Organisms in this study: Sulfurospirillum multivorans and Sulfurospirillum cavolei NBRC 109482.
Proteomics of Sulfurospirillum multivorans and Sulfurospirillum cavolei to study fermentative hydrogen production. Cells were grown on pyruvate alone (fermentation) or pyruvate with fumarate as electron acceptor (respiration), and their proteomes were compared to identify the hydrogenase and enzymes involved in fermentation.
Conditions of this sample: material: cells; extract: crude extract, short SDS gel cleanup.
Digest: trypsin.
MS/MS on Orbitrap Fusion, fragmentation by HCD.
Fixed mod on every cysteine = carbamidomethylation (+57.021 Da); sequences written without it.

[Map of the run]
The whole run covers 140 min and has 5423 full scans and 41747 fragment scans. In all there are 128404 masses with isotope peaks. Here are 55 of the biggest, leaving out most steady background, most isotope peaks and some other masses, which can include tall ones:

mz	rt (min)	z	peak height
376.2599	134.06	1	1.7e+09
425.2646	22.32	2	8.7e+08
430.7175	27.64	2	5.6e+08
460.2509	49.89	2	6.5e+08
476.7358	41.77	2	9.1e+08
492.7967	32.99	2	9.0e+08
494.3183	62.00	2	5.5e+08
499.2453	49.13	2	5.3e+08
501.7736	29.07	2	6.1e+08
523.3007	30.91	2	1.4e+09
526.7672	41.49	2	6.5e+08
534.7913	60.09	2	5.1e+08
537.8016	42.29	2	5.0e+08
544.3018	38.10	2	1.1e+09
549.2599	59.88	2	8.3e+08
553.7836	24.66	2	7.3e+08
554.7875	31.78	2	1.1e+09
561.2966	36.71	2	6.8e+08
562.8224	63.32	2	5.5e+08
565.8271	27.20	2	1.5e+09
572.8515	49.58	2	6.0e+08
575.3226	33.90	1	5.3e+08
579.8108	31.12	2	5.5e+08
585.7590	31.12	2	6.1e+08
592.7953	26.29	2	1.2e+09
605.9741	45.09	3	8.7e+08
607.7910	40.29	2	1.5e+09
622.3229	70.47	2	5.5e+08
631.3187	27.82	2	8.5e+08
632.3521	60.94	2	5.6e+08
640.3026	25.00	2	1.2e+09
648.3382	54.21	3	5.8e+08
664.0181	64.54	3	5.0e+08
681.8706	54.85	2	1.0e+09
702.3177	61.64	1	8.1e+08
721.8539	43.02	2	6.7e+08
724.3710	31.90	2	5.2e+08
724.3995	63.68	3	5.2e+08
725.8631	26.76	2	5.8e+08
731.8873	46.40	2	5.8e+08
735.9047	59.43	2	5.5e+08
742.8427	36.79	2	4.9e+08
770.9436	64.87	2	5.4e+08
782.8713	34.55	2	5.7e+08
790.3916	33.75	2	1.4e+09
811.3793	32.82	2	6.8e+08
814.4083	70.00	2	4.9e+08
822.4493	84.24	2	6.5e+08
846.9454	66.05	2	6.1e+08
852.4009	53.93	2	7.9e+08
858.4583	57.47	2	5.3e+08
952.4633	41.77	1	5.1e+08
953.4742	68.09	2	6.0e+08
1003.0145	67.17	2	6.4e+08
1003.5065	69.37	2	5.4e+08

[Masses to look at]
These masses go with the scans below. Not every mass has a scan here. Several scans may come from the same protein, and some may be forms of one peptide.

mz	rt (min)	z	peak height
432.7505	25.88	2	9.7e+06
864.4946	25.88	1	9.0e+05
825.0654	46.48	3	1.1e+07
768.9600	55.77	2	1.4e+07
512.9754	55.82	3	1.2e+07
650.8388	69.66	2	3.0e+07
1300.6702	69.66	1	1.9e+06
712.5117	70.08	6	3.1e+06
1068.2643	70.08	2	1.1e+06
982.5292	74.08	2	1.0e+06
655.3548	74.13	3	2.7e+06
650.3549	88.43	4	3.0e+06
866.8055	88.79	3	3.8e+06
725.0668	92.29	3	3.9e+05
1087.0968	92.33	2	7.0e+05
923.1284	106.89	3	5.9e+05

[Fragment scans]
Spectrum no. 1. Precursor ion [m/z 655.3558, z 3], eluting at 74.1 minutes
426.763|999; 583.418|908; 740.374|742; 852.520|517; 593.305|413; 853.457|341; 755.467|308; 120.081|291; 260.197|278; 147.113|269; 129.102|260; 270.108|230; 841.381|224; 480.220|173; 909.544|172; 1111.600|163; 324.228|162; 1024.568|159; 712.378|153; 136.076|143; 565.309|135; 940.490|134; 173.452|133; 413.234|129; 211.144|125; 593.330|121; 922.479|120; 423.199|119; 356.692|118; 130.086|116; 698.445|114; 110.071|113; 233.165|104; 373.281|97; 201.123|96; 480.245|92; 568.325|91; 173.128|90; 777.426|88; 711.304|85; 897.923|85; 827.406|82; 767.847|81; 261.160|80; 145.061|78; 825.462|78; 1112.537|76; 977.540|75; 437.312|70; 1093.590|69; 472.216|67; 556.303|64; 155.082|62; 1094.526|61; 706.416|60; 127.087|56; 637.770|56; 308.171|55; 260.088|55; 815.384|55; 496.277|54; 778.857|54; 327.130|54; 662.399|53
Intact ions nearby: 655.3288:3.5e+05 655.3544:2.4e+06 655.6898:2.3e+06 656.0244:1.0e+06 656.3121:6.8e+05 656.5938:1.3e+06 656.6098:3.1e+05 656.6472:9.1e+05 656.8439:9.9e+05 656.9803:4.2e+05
Candidate: GDIHGLFLSN(+0.98)GPGDPLILK
Certainty: 0.99
Protein: Carbamoyl phosphate synthase small chain (carA, A0AA86E0F3)
Matched peaks: [(147.113, "y1"), (260.197, "y2"), (373.281, "y3"), (583.418, "y5"), (698.445, "y6"), (755.467, "y7"), (852.520, "y8"), (426.763, "y8^2+"), (909.544, "y9"), (1024.568, "y10"), (1111.600, "y11"), (556.303, "y11^2+"), (423.199, "b4"), (480.220, "b5"), (593.305, "b6"), (740.374, "b7"), (853.457, "b8"), (940.490, "b9"), (1112.537, "b11"), (129.102, "y1-H2O"), (130.086, "y1-NH3"), (1093.590, "y11-H2O"), (922.479, "b9-H2O"), (1094.526, "b11-H2O"), (145.061, "a2"), (565.309, "a6"), (712.378, "a7"), (825.462, "a8"), (127.087, "GP-CO internal"), (155.082, "GP internal"), (173.128, "LS-CO internal"), (201.123, "LS internal"), (211.144, "PL internal"), (233.165, "LF-CO internal"), (260.088, "SN(+0.98)G internal"), (261.160, "LF internal"), (270.108, "N(+0.98)GP internal"), (308.171, "IHG internal"), (324.228, "PLI internal"), (327.130, "N(+0.98)GPG internal"), (437.312, "PLIL internal"), (480.245, "PGDPL internal"), (593.330, "PGDPLI internal"), (110.071, "immonium H"), (120.081, "immonium F")]

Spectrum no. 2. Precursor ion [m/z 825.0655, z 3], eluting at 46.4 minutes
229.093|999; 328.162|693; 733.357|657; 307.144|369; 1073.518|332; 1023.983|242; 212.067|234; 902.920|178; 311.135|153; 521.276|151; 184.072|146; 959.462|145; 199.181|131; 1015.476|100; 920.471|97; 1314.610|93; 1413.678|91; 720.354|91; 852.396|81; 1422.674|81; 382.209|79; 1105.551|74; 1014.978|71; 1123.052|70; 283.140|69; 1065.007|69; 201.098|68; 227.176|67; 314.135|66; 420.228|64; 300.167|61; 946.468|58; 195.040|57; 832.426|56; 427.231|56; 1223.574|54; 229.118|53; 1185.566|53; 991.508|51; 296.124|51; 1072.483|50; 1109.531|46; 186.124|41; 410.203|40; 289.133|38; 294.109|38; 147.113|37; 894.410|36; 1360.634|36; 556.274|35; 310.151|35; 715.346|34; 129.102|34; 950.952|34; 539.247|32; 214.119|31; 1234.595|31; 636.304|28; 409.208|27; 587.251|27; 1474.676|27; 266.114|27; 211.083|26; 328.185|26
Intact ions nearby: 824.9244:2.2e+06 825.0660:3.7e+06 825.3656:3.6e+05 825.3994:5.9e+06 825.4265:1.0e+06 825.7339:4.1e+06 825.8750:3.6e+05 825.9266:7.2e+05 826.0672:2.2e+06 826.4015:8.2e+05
Candidate: NNVVEITTQNHNYNVPDTICK
Certainty: 0.99
Protein: Carbamoyl phosphate synthase small chain (carA, A0AA86E0F3)
Matched peaks: [(147.113, "y1"), (307.144, "y2"), (420.228, "y3"), (521.276, "y4"), (636.304, "y5"), (733.357, "y6"), (832.426, "y7"), (946.468, "y8"), (1109.531, "y9"), (1223.574, "y10"), (1360.634, "y11"), (1474.676, "y12"), (852.396, "y14^2+"), (902.920, "y15^2+"), (959.462, "y16^2+"), (1023.983, "y17^2+"), (1073.518, "y18^2+"), (1123.052, "y19^2+"), (229.093, "b2"), (328.162, "b3"), (427.231, "b4"), (556.274, "b5"), (129.102, "y1-H2O"), (289.133, "y2-H2O"), (715.346, "y6-H2O"), (894.410, "y15-NH3^2+"), (950.952, "y16-NH3^2+"), (1014.978, "y17-H2O^2+"), (1015.476, "y17-NH3^2+"), (1065.007, "y18-NH3^2+"), (211.083, "b2-H2O"), (212.067, "b2-NH3"), (310.151, "b3-H2O"), (311.135, "b3-NH3"), (410.203, "b4-NH3"), (539.247, "b5-NH3"), (201.098, "a2"), (300.167, "a3"), (186.124, "NV-CO internal"), (214.119, "NV internal"), (229.118, "VE internal"), (296.124, "PDT-H2O internal"), (314.135, "PDT internal"), (328.185, "VVE internal"), (587.251, "PDTIC internal")]

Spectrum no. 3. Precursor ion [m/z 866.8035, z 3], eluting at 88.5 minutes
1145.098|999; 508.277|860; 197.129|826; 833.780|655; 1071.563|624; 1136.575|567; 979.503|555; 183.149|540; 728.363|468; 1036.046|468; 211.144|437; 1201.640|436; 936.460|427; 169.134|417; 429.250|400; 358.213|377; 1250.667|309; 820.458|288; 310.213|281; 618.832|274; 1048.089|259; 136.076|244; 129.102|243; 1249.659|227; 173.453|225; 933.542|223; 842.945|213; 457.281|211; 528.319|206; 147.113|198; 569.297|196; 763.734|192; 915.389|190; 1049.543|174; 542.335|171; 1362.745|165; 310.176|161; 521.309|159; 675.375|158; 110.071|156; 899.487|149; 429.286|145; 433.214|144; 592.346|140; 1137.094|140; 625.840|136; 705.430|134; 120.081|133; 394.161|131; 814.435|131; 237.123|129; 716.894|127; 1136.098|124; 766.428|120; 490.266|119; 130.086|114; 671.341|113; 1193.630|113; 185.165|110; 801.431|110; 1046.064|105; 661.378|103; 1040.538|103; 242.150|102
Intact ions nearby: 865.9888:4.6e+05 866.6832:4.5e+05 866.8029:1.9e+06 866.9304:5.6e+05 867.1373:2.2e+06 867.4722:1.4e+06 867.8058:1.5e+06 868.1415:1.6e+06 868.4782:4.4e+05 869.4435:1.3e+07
Candidate: VPIFAICLGHQLLSIAHGYPTYK
Certainty: 0.99
Protein: Carbamoyl phosphate synthase small chain (carA, A0AA86E0F3)
Matched peaks: [(147.113, "y1"), (310.176, "y2"), (508.277, "y4"), (671.341, "y5"), (728.363, "y6"), (433.214, "y7^2+"), (936.460, "y8"), (1049.543, "y9"), (1136.575, "y10"), (1249.659, "y11"), (1362.745, "y12"), (814.435, "y14^2+"), (842.945, "y15^2+"), (899.487, "y16^2+"), (979.503, "y17^2+"), (1036.046, "y18^2+"), (1071.563, "y19^2+"), (763.734, "y20^3+"), (1201.640, "y21^2+"), (833.780, "y22^3+"), (197.129, "b2"), (310.213, "b3"), (457.281, "b4"), (528.319, "b5"), (801.431, "b7"), (618.832, "b11^2+"), (675.375, "b12^2+"), (1046.064, "b19^2+"), (129.102, "y1-H2O"), (130.086, "y1-NH3"), (490.266, "y4-H2O"), (766.428, "b14-H2O^2+"), (169.134, "a2"), (429.286, "a4"), (183.149, "PI-CO internal"), (211.144, "PI internal"), (242.150, "QL internal"), (358.213, "PIF internal"), (429.250, "PIFA internal"), (542.335, "PIFAI internal"), (110.071, "immonium H"), (120.081, "immonium F"), (136.076, "immonium Y"), (1250.667, "y11 isotope")]

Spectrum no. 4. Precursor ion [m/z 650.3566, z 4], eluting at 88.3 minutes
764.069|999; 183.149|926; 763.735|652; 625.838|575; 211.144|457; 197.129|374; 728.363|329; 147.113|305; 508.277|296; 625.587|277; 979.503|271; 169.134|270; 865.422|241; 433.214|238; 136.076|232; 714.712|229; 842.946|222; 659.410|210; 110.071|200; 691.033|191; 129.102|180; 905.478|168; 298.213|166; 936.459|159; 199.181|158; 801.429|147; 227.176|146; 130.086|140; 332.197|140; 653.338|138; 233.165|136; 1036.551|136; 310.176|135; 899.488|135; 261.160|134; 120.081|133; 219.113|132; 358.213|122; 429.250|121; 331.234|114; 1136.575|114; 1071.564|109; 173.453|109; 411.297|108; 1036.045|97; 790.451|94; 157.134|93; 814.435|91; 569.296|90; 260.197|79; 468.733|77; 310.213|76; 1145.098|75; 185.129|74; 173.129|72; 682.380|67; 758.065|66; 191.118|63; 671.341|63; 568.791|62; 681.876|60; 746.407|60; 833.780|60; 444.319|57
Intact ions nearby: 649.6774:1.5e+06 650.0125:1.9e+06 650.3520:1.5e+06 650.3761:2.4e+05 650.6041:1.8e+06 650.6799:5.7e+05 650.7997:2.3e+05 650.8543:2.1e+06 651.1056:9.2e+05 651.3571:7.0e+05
The same neutral mass as scan 3, at another charge and at about the same time. Recurring here: that scan's y10, y14^2+, y15^2+, y16^2+, y17^2+, y18^2+, y19^2+ and y22^3+.
Candidate: VPIFAICLGHQLLSIAHGYPTYK
Certainty: 0.99
Protein: Carbamoyl phosphate synthase small chain (carA, A0AA86E0F3)
Matched peaks: [(147.113, "y1"), (310.176, "y2"), (508.277, "y4"), (671.341, "y5"), (728.363, "y6"), (865.422, "y7"), (433.214, "y7^2+"), (936.459, "y8"), (468.733, "y8^2+"), (1136.575, "y10"), (568.791, "y10^2+"), (681.876, "y12^2+"), (814.435, "y14^2+"), (842.946, "y15^2+"), (899.488, "y16^2+"), (979.503, "y17^2+"), (653.338, "y17^3+"), (1036.045, "y18^2+"), (691.033, "y18^3+"), (1071.564, "y19^2+"), (714.712, "y19^3+"), (833.780, "y22^3+"), (625.587, "y22^4+"), (197.129, "b2"), (310.213, "b3"), (801.429, "b7"), (129.102, "y1-H2O"), (130.086, "y1-NH3"), (169.134, "a2"), (157.134, "AI-CO internal"), (183.149, "PI-CO internal"), (185.129, "AI internal"), (191.118, "FA-CO internal"), (199.181, "LL-CO internal"), (211.144, "PI internal"), (219.113, "FA internal"), (227.176, "LL internal"), (233.165, "IF-CO internal"), (261.160, "IF internal"), (332.197, "IFA internal"), (358.213, "PIF internal"), (429.250, "PIFA internal"), (110.071, "immonium H"), (120.081, "immonium F"), (136.076, "immonium Y"), (625.838, "y22^4+ isotope"), (682.380, "y12^2+ isotope"), (1036.551, "y18^2+ isotope")]

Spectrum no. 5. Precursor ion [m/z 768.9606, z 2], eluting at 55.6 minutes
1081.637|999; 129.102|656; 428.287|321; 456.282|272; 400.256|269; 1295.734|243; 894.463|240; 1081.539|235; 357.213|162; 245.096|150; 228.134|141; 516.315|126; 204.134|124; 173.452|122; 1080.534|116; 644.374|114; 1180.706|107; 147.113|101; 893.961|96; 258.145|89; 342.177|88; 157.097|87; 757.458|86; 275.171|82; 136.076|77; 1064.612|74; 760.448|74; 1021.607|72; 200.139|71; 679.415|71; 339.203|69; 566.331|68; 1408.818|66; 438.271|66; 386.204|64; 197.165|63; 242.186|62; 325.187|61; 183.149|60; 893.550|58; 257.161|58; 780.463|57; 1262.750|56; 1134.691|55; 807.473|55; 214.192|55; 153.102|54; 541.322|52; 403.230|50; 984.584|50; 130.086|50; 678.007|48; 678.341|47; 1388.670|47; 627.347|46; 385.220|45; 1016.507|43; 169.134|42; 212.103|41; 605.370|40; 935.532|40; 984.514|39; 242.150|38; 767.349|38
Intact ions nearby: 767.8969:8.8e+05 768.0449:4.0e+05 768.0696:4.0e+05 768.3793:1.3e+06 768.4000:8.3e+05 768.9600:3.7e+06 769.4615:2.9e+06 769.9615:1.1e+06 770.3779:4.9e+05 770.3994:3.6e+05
Candidate: KIDVPNLLQLQQK
Certainty: 0.99
Protein: DNA-directed RNA polymerase subunit beta (rpoB, A0AA86AJL6)
Matched peaks: [(147.113, "y1"), (275.171, "y2"), (403.230, "y3"), (516.315, "y4"), (644.374, "y5"), (757.458, "y6"), (984.584, "y8"), (1081.637, "y9"), (541.322, "y9^2+"), (1180.706, "y10"), (1295.734, "y11"), (1408.818, "y12"), (242.186, "b2"), (357.213, "b3"), (456.282, "b4"), (780.463, "b7"), (893.550, "b8"), (1021.607, "b9"), (1134.691, "b10"), (1262.750, "b11"), (129.102, "y1-H2O"), (130.086, "y1-NH3"), (257.161, "y2-H2O"), (258.145, "y2-NH3"), (385.220, "y3-H2O"), (386.204, "y3-NH3"), (627.347, "y5-NH3"), (1064.612, "y9-NH3"), (339.203, "b3-H2O"), (438.271, "b4-H2O"), (325.187, "b6-H2O^2+"), (214.192, "a2"), (428.287, "a4"), (760.448, "p-NH3^2+"), (200.139, "NL-CO internal"), (212.103, "PN internal"), (228.134, "NL internal"), (242.150, "LQ internal"), (566.331, "PNLLQ internal"), (679.415, "PNLLQL internal")]

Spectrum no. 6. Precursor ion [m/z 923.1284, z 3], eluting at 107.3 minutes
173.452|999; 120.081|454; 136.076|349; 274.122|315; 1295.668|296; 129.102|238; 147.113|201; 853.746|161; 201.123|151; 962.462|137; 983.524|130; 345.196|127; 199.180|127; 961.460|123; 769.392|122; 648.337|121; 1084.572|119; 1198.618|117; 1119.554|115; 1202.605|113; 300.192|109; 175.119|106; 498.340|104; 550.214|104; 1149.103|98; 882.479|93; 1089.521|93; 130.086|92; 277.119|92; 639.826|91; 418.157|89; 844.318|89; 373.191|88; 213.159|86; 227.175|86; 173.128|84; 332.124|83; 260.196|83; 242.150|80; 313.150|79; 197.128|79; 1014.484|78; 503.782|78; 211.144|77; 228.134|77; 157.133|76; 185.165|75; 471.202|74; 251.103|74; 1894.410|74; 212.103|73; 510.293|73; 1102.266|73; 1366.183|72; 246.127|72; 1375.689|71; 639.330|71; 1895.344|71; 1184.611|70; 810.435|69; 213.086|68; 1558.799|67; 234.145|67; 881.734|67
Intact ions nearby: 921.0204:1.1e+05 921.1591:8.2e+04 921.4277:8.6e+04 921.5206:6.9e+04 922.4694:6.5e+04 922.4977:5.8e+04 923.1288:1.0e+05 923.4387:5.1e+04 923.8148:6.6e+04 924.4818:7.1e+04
Candidate: unknown

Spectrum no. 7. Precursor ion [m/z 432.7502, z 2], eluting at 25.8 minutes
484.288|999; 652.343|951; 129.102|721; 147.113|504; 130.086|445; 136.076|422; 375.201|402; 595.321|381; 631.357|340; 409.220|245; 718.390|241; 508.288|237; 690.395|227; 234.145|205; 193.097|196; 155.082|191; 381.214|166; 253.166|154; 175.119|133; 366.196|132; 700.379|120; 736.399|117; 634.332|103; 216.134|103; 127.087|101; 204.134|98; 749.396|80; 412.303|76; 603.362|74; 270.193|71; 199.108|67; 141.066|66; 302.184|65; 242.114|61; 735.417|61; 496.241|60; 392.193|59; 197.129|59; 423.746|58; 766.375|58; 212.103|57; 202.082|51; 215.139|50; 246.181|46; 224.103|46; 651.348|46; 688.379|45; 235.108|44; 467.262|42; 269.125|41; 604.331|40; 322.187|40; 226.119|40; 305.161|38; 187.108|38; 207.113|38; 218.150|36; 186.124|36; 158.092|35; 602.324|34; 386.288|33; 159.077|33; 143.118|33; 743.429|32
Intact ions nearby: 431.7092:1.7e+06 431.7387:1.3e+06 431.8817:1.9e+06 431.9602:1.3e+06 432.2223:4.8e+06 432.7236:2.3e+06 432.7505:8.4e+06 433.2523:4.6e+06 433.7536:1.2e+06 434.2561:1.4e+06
Candidate: LRVDFSK
Certainty: 0.99
Protein: DNA-directed RNA polymerase subunit beta (rpoB, A0AA86AJL6)
Matched peaks: [(147.113, "y1"), (234.145, "y2"), (381.214, "y3"), (496.241, "y4"), (270.193, "b2"), (484.288, "b4"), (631.357, "b5"), (718.390, "b6"), (129.102, "y1-H2O"), (130.086, "y1-NH3"), (216.134, "y2-H2O"), (253.166, "b2-NH3"), (467.262, "b4-NH3"), (700.379, "b6-H2O"), (603.362, "a5"), (690.395, "a6"), (423.746, "p-H2O^2+")]
Another precursor seems to contribute: GGPGSVSFR [z=2] - y1 175.119, b3 212.103, b4 269.125, y2 322.187, y3 409.220, y4 508.288, y5 595.321, y6 652.343, y7 749.396

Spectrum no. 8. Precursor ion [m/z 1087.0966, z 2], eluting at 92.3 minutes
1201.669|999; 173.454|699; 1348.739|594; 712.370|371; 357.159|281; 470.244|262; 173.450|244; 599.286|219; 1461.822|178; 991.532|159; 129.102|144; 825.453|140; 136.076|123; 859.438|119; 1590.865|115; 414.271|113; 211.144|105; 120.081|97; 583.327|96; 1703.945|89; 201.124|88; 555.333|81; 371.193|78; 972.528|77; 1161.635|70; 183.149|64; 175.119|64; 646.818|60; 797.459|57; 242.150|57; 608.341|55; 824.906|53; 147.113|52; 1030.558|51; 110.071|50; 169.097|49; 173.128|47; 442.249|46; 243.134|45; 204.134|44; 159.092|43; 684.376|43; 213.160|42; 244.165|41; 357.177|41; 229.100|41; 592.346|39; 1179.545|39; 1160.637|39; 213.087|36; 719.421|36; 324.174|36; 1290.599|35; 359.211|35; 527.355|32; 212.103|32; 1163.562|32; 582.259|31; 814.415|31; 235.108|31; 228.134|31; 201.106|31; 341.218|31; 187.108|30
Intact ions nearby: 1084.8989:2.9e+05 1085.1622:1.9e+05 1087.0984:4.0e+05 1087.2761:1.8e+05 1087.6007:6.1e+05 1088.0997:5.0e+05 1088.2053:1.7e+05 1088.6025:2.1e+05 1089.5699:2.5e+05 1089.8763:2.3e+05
Candidate: IPMQLEIFPIGNTGFNLIR
Certainty: 0.99
Protein: Uncharacterized protein (SMUL_2923, A0AA86APQ5)
Matched peaks: [(175.119, "y1"), (719.421, "y6"), (991.532, "y9"), (1201.669, "y11"), (1348.739, "y12"), (1461.822, "y13"), (1590.865, "y14"), (1703.945, "y15"), (1030.558, "y18^2+"), (211.144, "b2"), (470.244, "b4"), (583.327, "b5"), (712.370, "b6"), (825.453, "b7"), (972.528, "b8"), (324.174, "b3-H2O"), (183.149, "a2"), (442.249, "a4"), (555.333, "a5"), (684.376, "a6"), (797.459, "a7"), (201.106, "PM-CO internal"), (228.134, "NL internal"), (229.100, "PM internal"), (242.150, "QL internal"), (243.134, "LE internal"), (341.218, "NLI internal"), (357.159, "PMQ internal"), (371.193, "QLE internal"), (599.286, "PMQLE internal"), (120.081, "immonium F")]

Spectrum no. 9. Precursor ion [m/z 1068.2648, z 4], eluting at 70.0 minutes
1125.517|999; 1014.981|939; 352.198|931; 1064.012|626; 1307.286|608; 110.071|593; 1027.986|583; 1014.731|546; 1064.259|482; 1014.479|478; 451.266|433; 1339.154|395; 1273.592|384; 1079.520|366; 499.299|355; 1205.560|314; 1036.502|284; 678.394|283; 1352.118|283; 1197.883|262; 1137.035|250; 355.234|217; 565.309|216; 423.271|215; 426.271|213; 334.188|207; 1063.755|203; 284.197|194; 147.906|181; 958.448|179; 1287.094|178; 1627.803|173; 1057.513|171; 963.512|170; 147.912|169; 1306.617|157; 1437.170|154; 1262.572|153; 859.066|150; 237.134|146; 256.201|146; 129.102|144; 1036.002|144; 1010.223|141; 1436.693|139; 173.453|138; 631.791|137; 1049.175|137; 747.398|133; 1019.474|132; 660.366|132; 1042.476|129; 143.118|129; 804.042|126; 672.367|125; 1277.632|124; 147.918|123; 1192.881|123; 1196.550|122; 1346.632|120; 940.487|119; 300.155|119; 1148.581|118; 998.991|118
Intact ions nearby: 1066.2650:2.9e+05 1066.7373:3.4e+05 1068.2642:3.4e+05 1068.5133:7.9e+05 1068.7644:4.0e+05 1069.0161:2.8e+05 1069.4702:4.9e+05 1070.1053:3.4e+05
Candidate: ITHVNLFDNTIEGLEYHDSPIFSVQHHPEASSGPHESK isolated at M+1
Certainty: 0.90
Protein: Carbamoyl phosphate synthase small chain (carA, A0AA86E0F3)
Matched peaks: [(1125.517, "y11"), (1262.572, "y12"), (631.791, "y12^2+"), (1036.002, "y19^2+"), (1079.520, "y20^2+"), (1137.035, "y21^2+"), (1205.560, "y22^2+"), (804.042, "y22^3+"), (1287.094, "y23^2+"), (1197.883, "y32^3+"), (1273.592, "y34^3+"), (1306.617, "y35^3+"), (1014.479, "y36^4+"), (352.198, "b3"), (451.266, "b4"), (565.309, "b5"), (678.394, "b6"), (940.487, "b8"), (998.991, "b17^2+"), (129.102, "y1-H2O"), (1196.550, "y22-H2O^2+"), (334.188, "b3-H2O"), (423.271, "a4"), (1063.755, "p-NH3^4+"), (237.134, "HV internal"), (300.155, "IEG internal"), (672.367, "PIFSVQ internal"), (110.071, "immonium H"), (1014.731, "y36^4+ isotope"), (1014.981, "y36^4+ 2nd isotope"), (1036.502, "y19^2+ isotope"), (1064.012, "p-NH3^4+ isotope"), (1064.259, "p-NH3^4+ 2nd isotope")]

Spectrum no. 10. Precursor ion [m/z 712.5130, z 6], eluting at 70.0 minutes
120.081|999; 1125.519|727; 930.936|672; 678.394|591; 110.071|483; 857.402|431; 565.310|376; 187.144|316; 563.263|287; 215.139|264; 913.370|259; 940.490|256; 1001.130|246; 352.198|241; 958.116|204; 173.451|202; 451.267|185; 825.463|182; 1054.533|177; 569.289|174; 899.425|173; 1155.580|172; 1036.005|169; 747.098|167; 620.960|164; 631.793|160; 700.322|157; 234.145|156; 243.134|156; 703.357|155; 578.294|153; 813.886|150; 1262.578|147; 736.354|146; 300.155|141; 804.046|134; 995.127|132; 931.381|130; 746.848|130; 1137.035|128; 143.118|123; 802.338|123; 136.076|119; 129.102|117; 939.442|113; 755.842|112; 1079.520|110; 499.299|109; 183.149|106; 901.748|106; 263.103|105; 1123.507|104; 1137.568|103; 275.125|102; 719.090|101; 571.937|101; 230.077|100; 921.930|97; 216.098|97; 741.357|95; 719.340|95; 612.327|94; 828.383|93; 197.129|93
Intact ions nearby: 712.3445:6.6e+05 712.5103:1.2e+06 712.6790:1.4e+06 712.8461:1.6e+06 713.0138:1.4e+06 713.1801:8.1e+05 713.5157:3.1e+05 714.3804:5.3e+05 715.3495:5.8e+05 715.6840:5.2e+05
Candidate: ITHVNLFDNTIEGLEYHDSPIFSVQHHPEASSGPHESK isolated at M+1
Certainty: 0.99
Protein: Carbamoyl phosphate synthase small chain (carA, A0AA86E0F3)
Matched peaks: [(234.145, "y2"), (741.357, "y7"), (828.383, "y8"), (899.425, "y9"), (1125.519, "y11"), (563.263, "y11^2+"), (1262.578, "y12"), (631.793, "y12^2+"), (700.322, "y13^2+"), (813.886, "y15^2+"), (857.402, "y16^2+"), (571.937, "y16^3+"), (930.936, "y17^2+"), (620.960, "y17^3+"), (1036.005, "y19^2+"), (1079.520, "y20^2+"), (1137.035, "y21^2+"), (804.046, "y22^3+"), (958.116, "y26^3+"), (1001.130, "y27^3+"), (215.139, "b2"), (352.198, "b3"), (451.267, "b4"), (565.310, "b5"), (678.394, "b6"), (825.463, "b7"), (940.490, "b8"), (1054.533, "b9"), (1155.580, "b10"), (578.294, "b10^2+"), (129.102, "y1-H2O"), (755.842, "y14-NH3^2+"), (921.930, "y17-H2O^2+"), (197.129, "b2-H2O"), (1137.568, "b10-H2O"), (569.289, "b10-H2O^2+"), (187.144, "a2"), (216.098, "NT internal"), (230.077, "DN internal"), (243.134, "IE internal"), (263.103, "FD internal"), (275.125, "HH internal"), (300.155, "IEG internal"), (110.071, "immonium H"), (120.081, "immonium F"), (136.076, "immonium Y")]

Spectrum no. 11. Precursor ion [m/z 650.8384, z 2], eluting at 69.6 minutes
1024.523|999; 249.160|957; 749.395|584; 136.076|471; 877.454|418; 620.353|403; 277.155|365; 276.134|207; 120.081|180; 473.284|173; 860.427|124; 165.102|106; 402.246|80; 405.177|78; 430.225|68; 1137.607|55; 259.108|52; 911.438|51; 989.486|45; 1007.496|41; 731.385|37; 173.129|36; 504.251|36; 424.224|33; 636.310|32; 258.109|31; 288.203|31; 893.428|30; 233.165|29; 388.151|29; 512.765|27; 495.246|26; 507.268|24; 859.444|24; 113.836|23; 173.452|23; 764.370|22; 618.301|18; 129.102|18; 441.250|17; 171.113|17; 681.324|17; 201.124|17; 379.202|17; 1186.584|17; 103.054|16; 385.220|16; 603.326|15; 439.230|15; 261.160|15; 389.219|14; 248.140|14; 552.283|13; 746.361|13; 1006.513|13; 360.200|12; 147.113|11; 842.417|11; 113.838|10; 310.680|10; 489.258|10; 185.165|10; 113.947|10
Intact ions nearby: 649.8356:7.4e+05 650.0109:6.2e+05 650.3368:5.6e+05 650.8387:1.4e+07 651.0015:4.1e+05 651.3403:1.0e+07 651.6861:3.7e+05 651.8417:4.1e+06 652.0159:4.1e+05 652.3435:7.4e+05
Candidate: YIFQEFANRL
Certainty: 0.99
Protein: Carbamoyl phosphate synthase small chain (carA, A0AA86E0F3)
Matched peaks: [(288.203, "y2"), (402.246, "y3"), (473.284, "y4"), (620.353, "y5"), (310.680, "y5^2+"), (749.395, "y6"), (877.454, "y7"), (439.230, "y7^2+"), (1024.523, "y8"), (512.765, "y8^2+"), (1137.607, "y9"), (277.155, "b2"), (424.224, "b3"), (552.283, "b4"), (681.324, "b5"), (385.220, "y3-NH3"), (603.326, "y5-NH3"), (731.385, "y6-H2O"), (859.444, "y7-H2O"), (860.427, "y7-NH3"), (430.225, "y7-H2O^2+"), (1006.513, "y8-H2O"), (1007.496, "y8-NH3"), (504.251, "y8-NH3^2+"), (249.160, "a2"), (233.165, "IF-CO internal"), (248.140, "FQ-CO internal"), (258.109, "QE internal"), (261.160, "IF internal"), (276.134, "FQ internal"), (389.219, "IFQ internal"), (405.177, "FQE internal"), (489.258, "FANR internal"), (120.081, "immonium F"), (136.076, "immonium Y")]

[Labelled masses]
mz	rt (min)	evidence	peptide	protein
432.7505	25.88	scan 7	LRVDFSK	rpoB
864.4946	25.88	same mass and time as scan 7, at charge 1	LRVDFSK	rpoB
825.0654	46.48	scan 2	NNVVEITTQNHNYNVPDTICK	carA
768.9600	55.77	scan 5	KIDVPNLLQLQQK	rpoB
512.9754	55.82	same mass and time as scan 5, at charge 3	KIDVPNLLQLQQK	rpoB
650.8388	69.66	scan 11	YIFQEFANRL	carA
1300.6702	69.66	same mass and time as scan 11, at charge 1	YIFQEFANRL	carA
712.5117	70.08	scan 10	ITHVNLFDNTIEGLEYHDSPIFSVQHHPEASSGPHESK isolated at M+1	carA
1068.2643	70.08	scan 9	ITHVNLFDNTIEGLEYHDSPIFSVQHHPEASSGPHESK isolated at M+1	carA
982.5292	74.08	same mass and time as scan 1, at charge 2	GDIHGLFLSN(+0.98)GPGDPLILK	carA
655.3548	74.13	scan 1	GDIHGLFLSN(+0.98)GPGDPLILK	carA
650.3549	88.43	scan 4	VPIFAICLGHQLLSIAHGYPTYK	carA
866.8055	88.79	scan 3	VPIFAICLGHQLLSIAHGYPTYK	carA
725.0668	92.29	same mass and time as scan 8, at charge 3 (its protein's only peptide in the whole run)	IPMQLEIFPIGNTGFNLIR	Uncharacterized protein (A0AA86APQ5) (rests on one peptide)
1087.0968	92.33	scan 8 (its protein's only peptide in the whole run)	IPMQLEIFPIGNTGFNLIR	Uncharacterized protein (A0AA86APQ5) (rests on one peptide)
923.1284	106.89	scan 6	unknown	-

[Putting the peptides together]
- Scans 1, 2, 3, 4, 9, 10 and 11: 5 peptides of Carbamoyl phosphate synthase small chain (carA, A0AA86E0F3). These scans cover residues 234-252, 266-288, 305-325 and 329-376 of its 376 residues.
- Scans 5 and 7: 2 peptides of DNA-directed RNA polymerase subunit beta (rpoB, A0AA86AJL6). These scans cover residues 11-17 and 21-33 of its 1385 residues.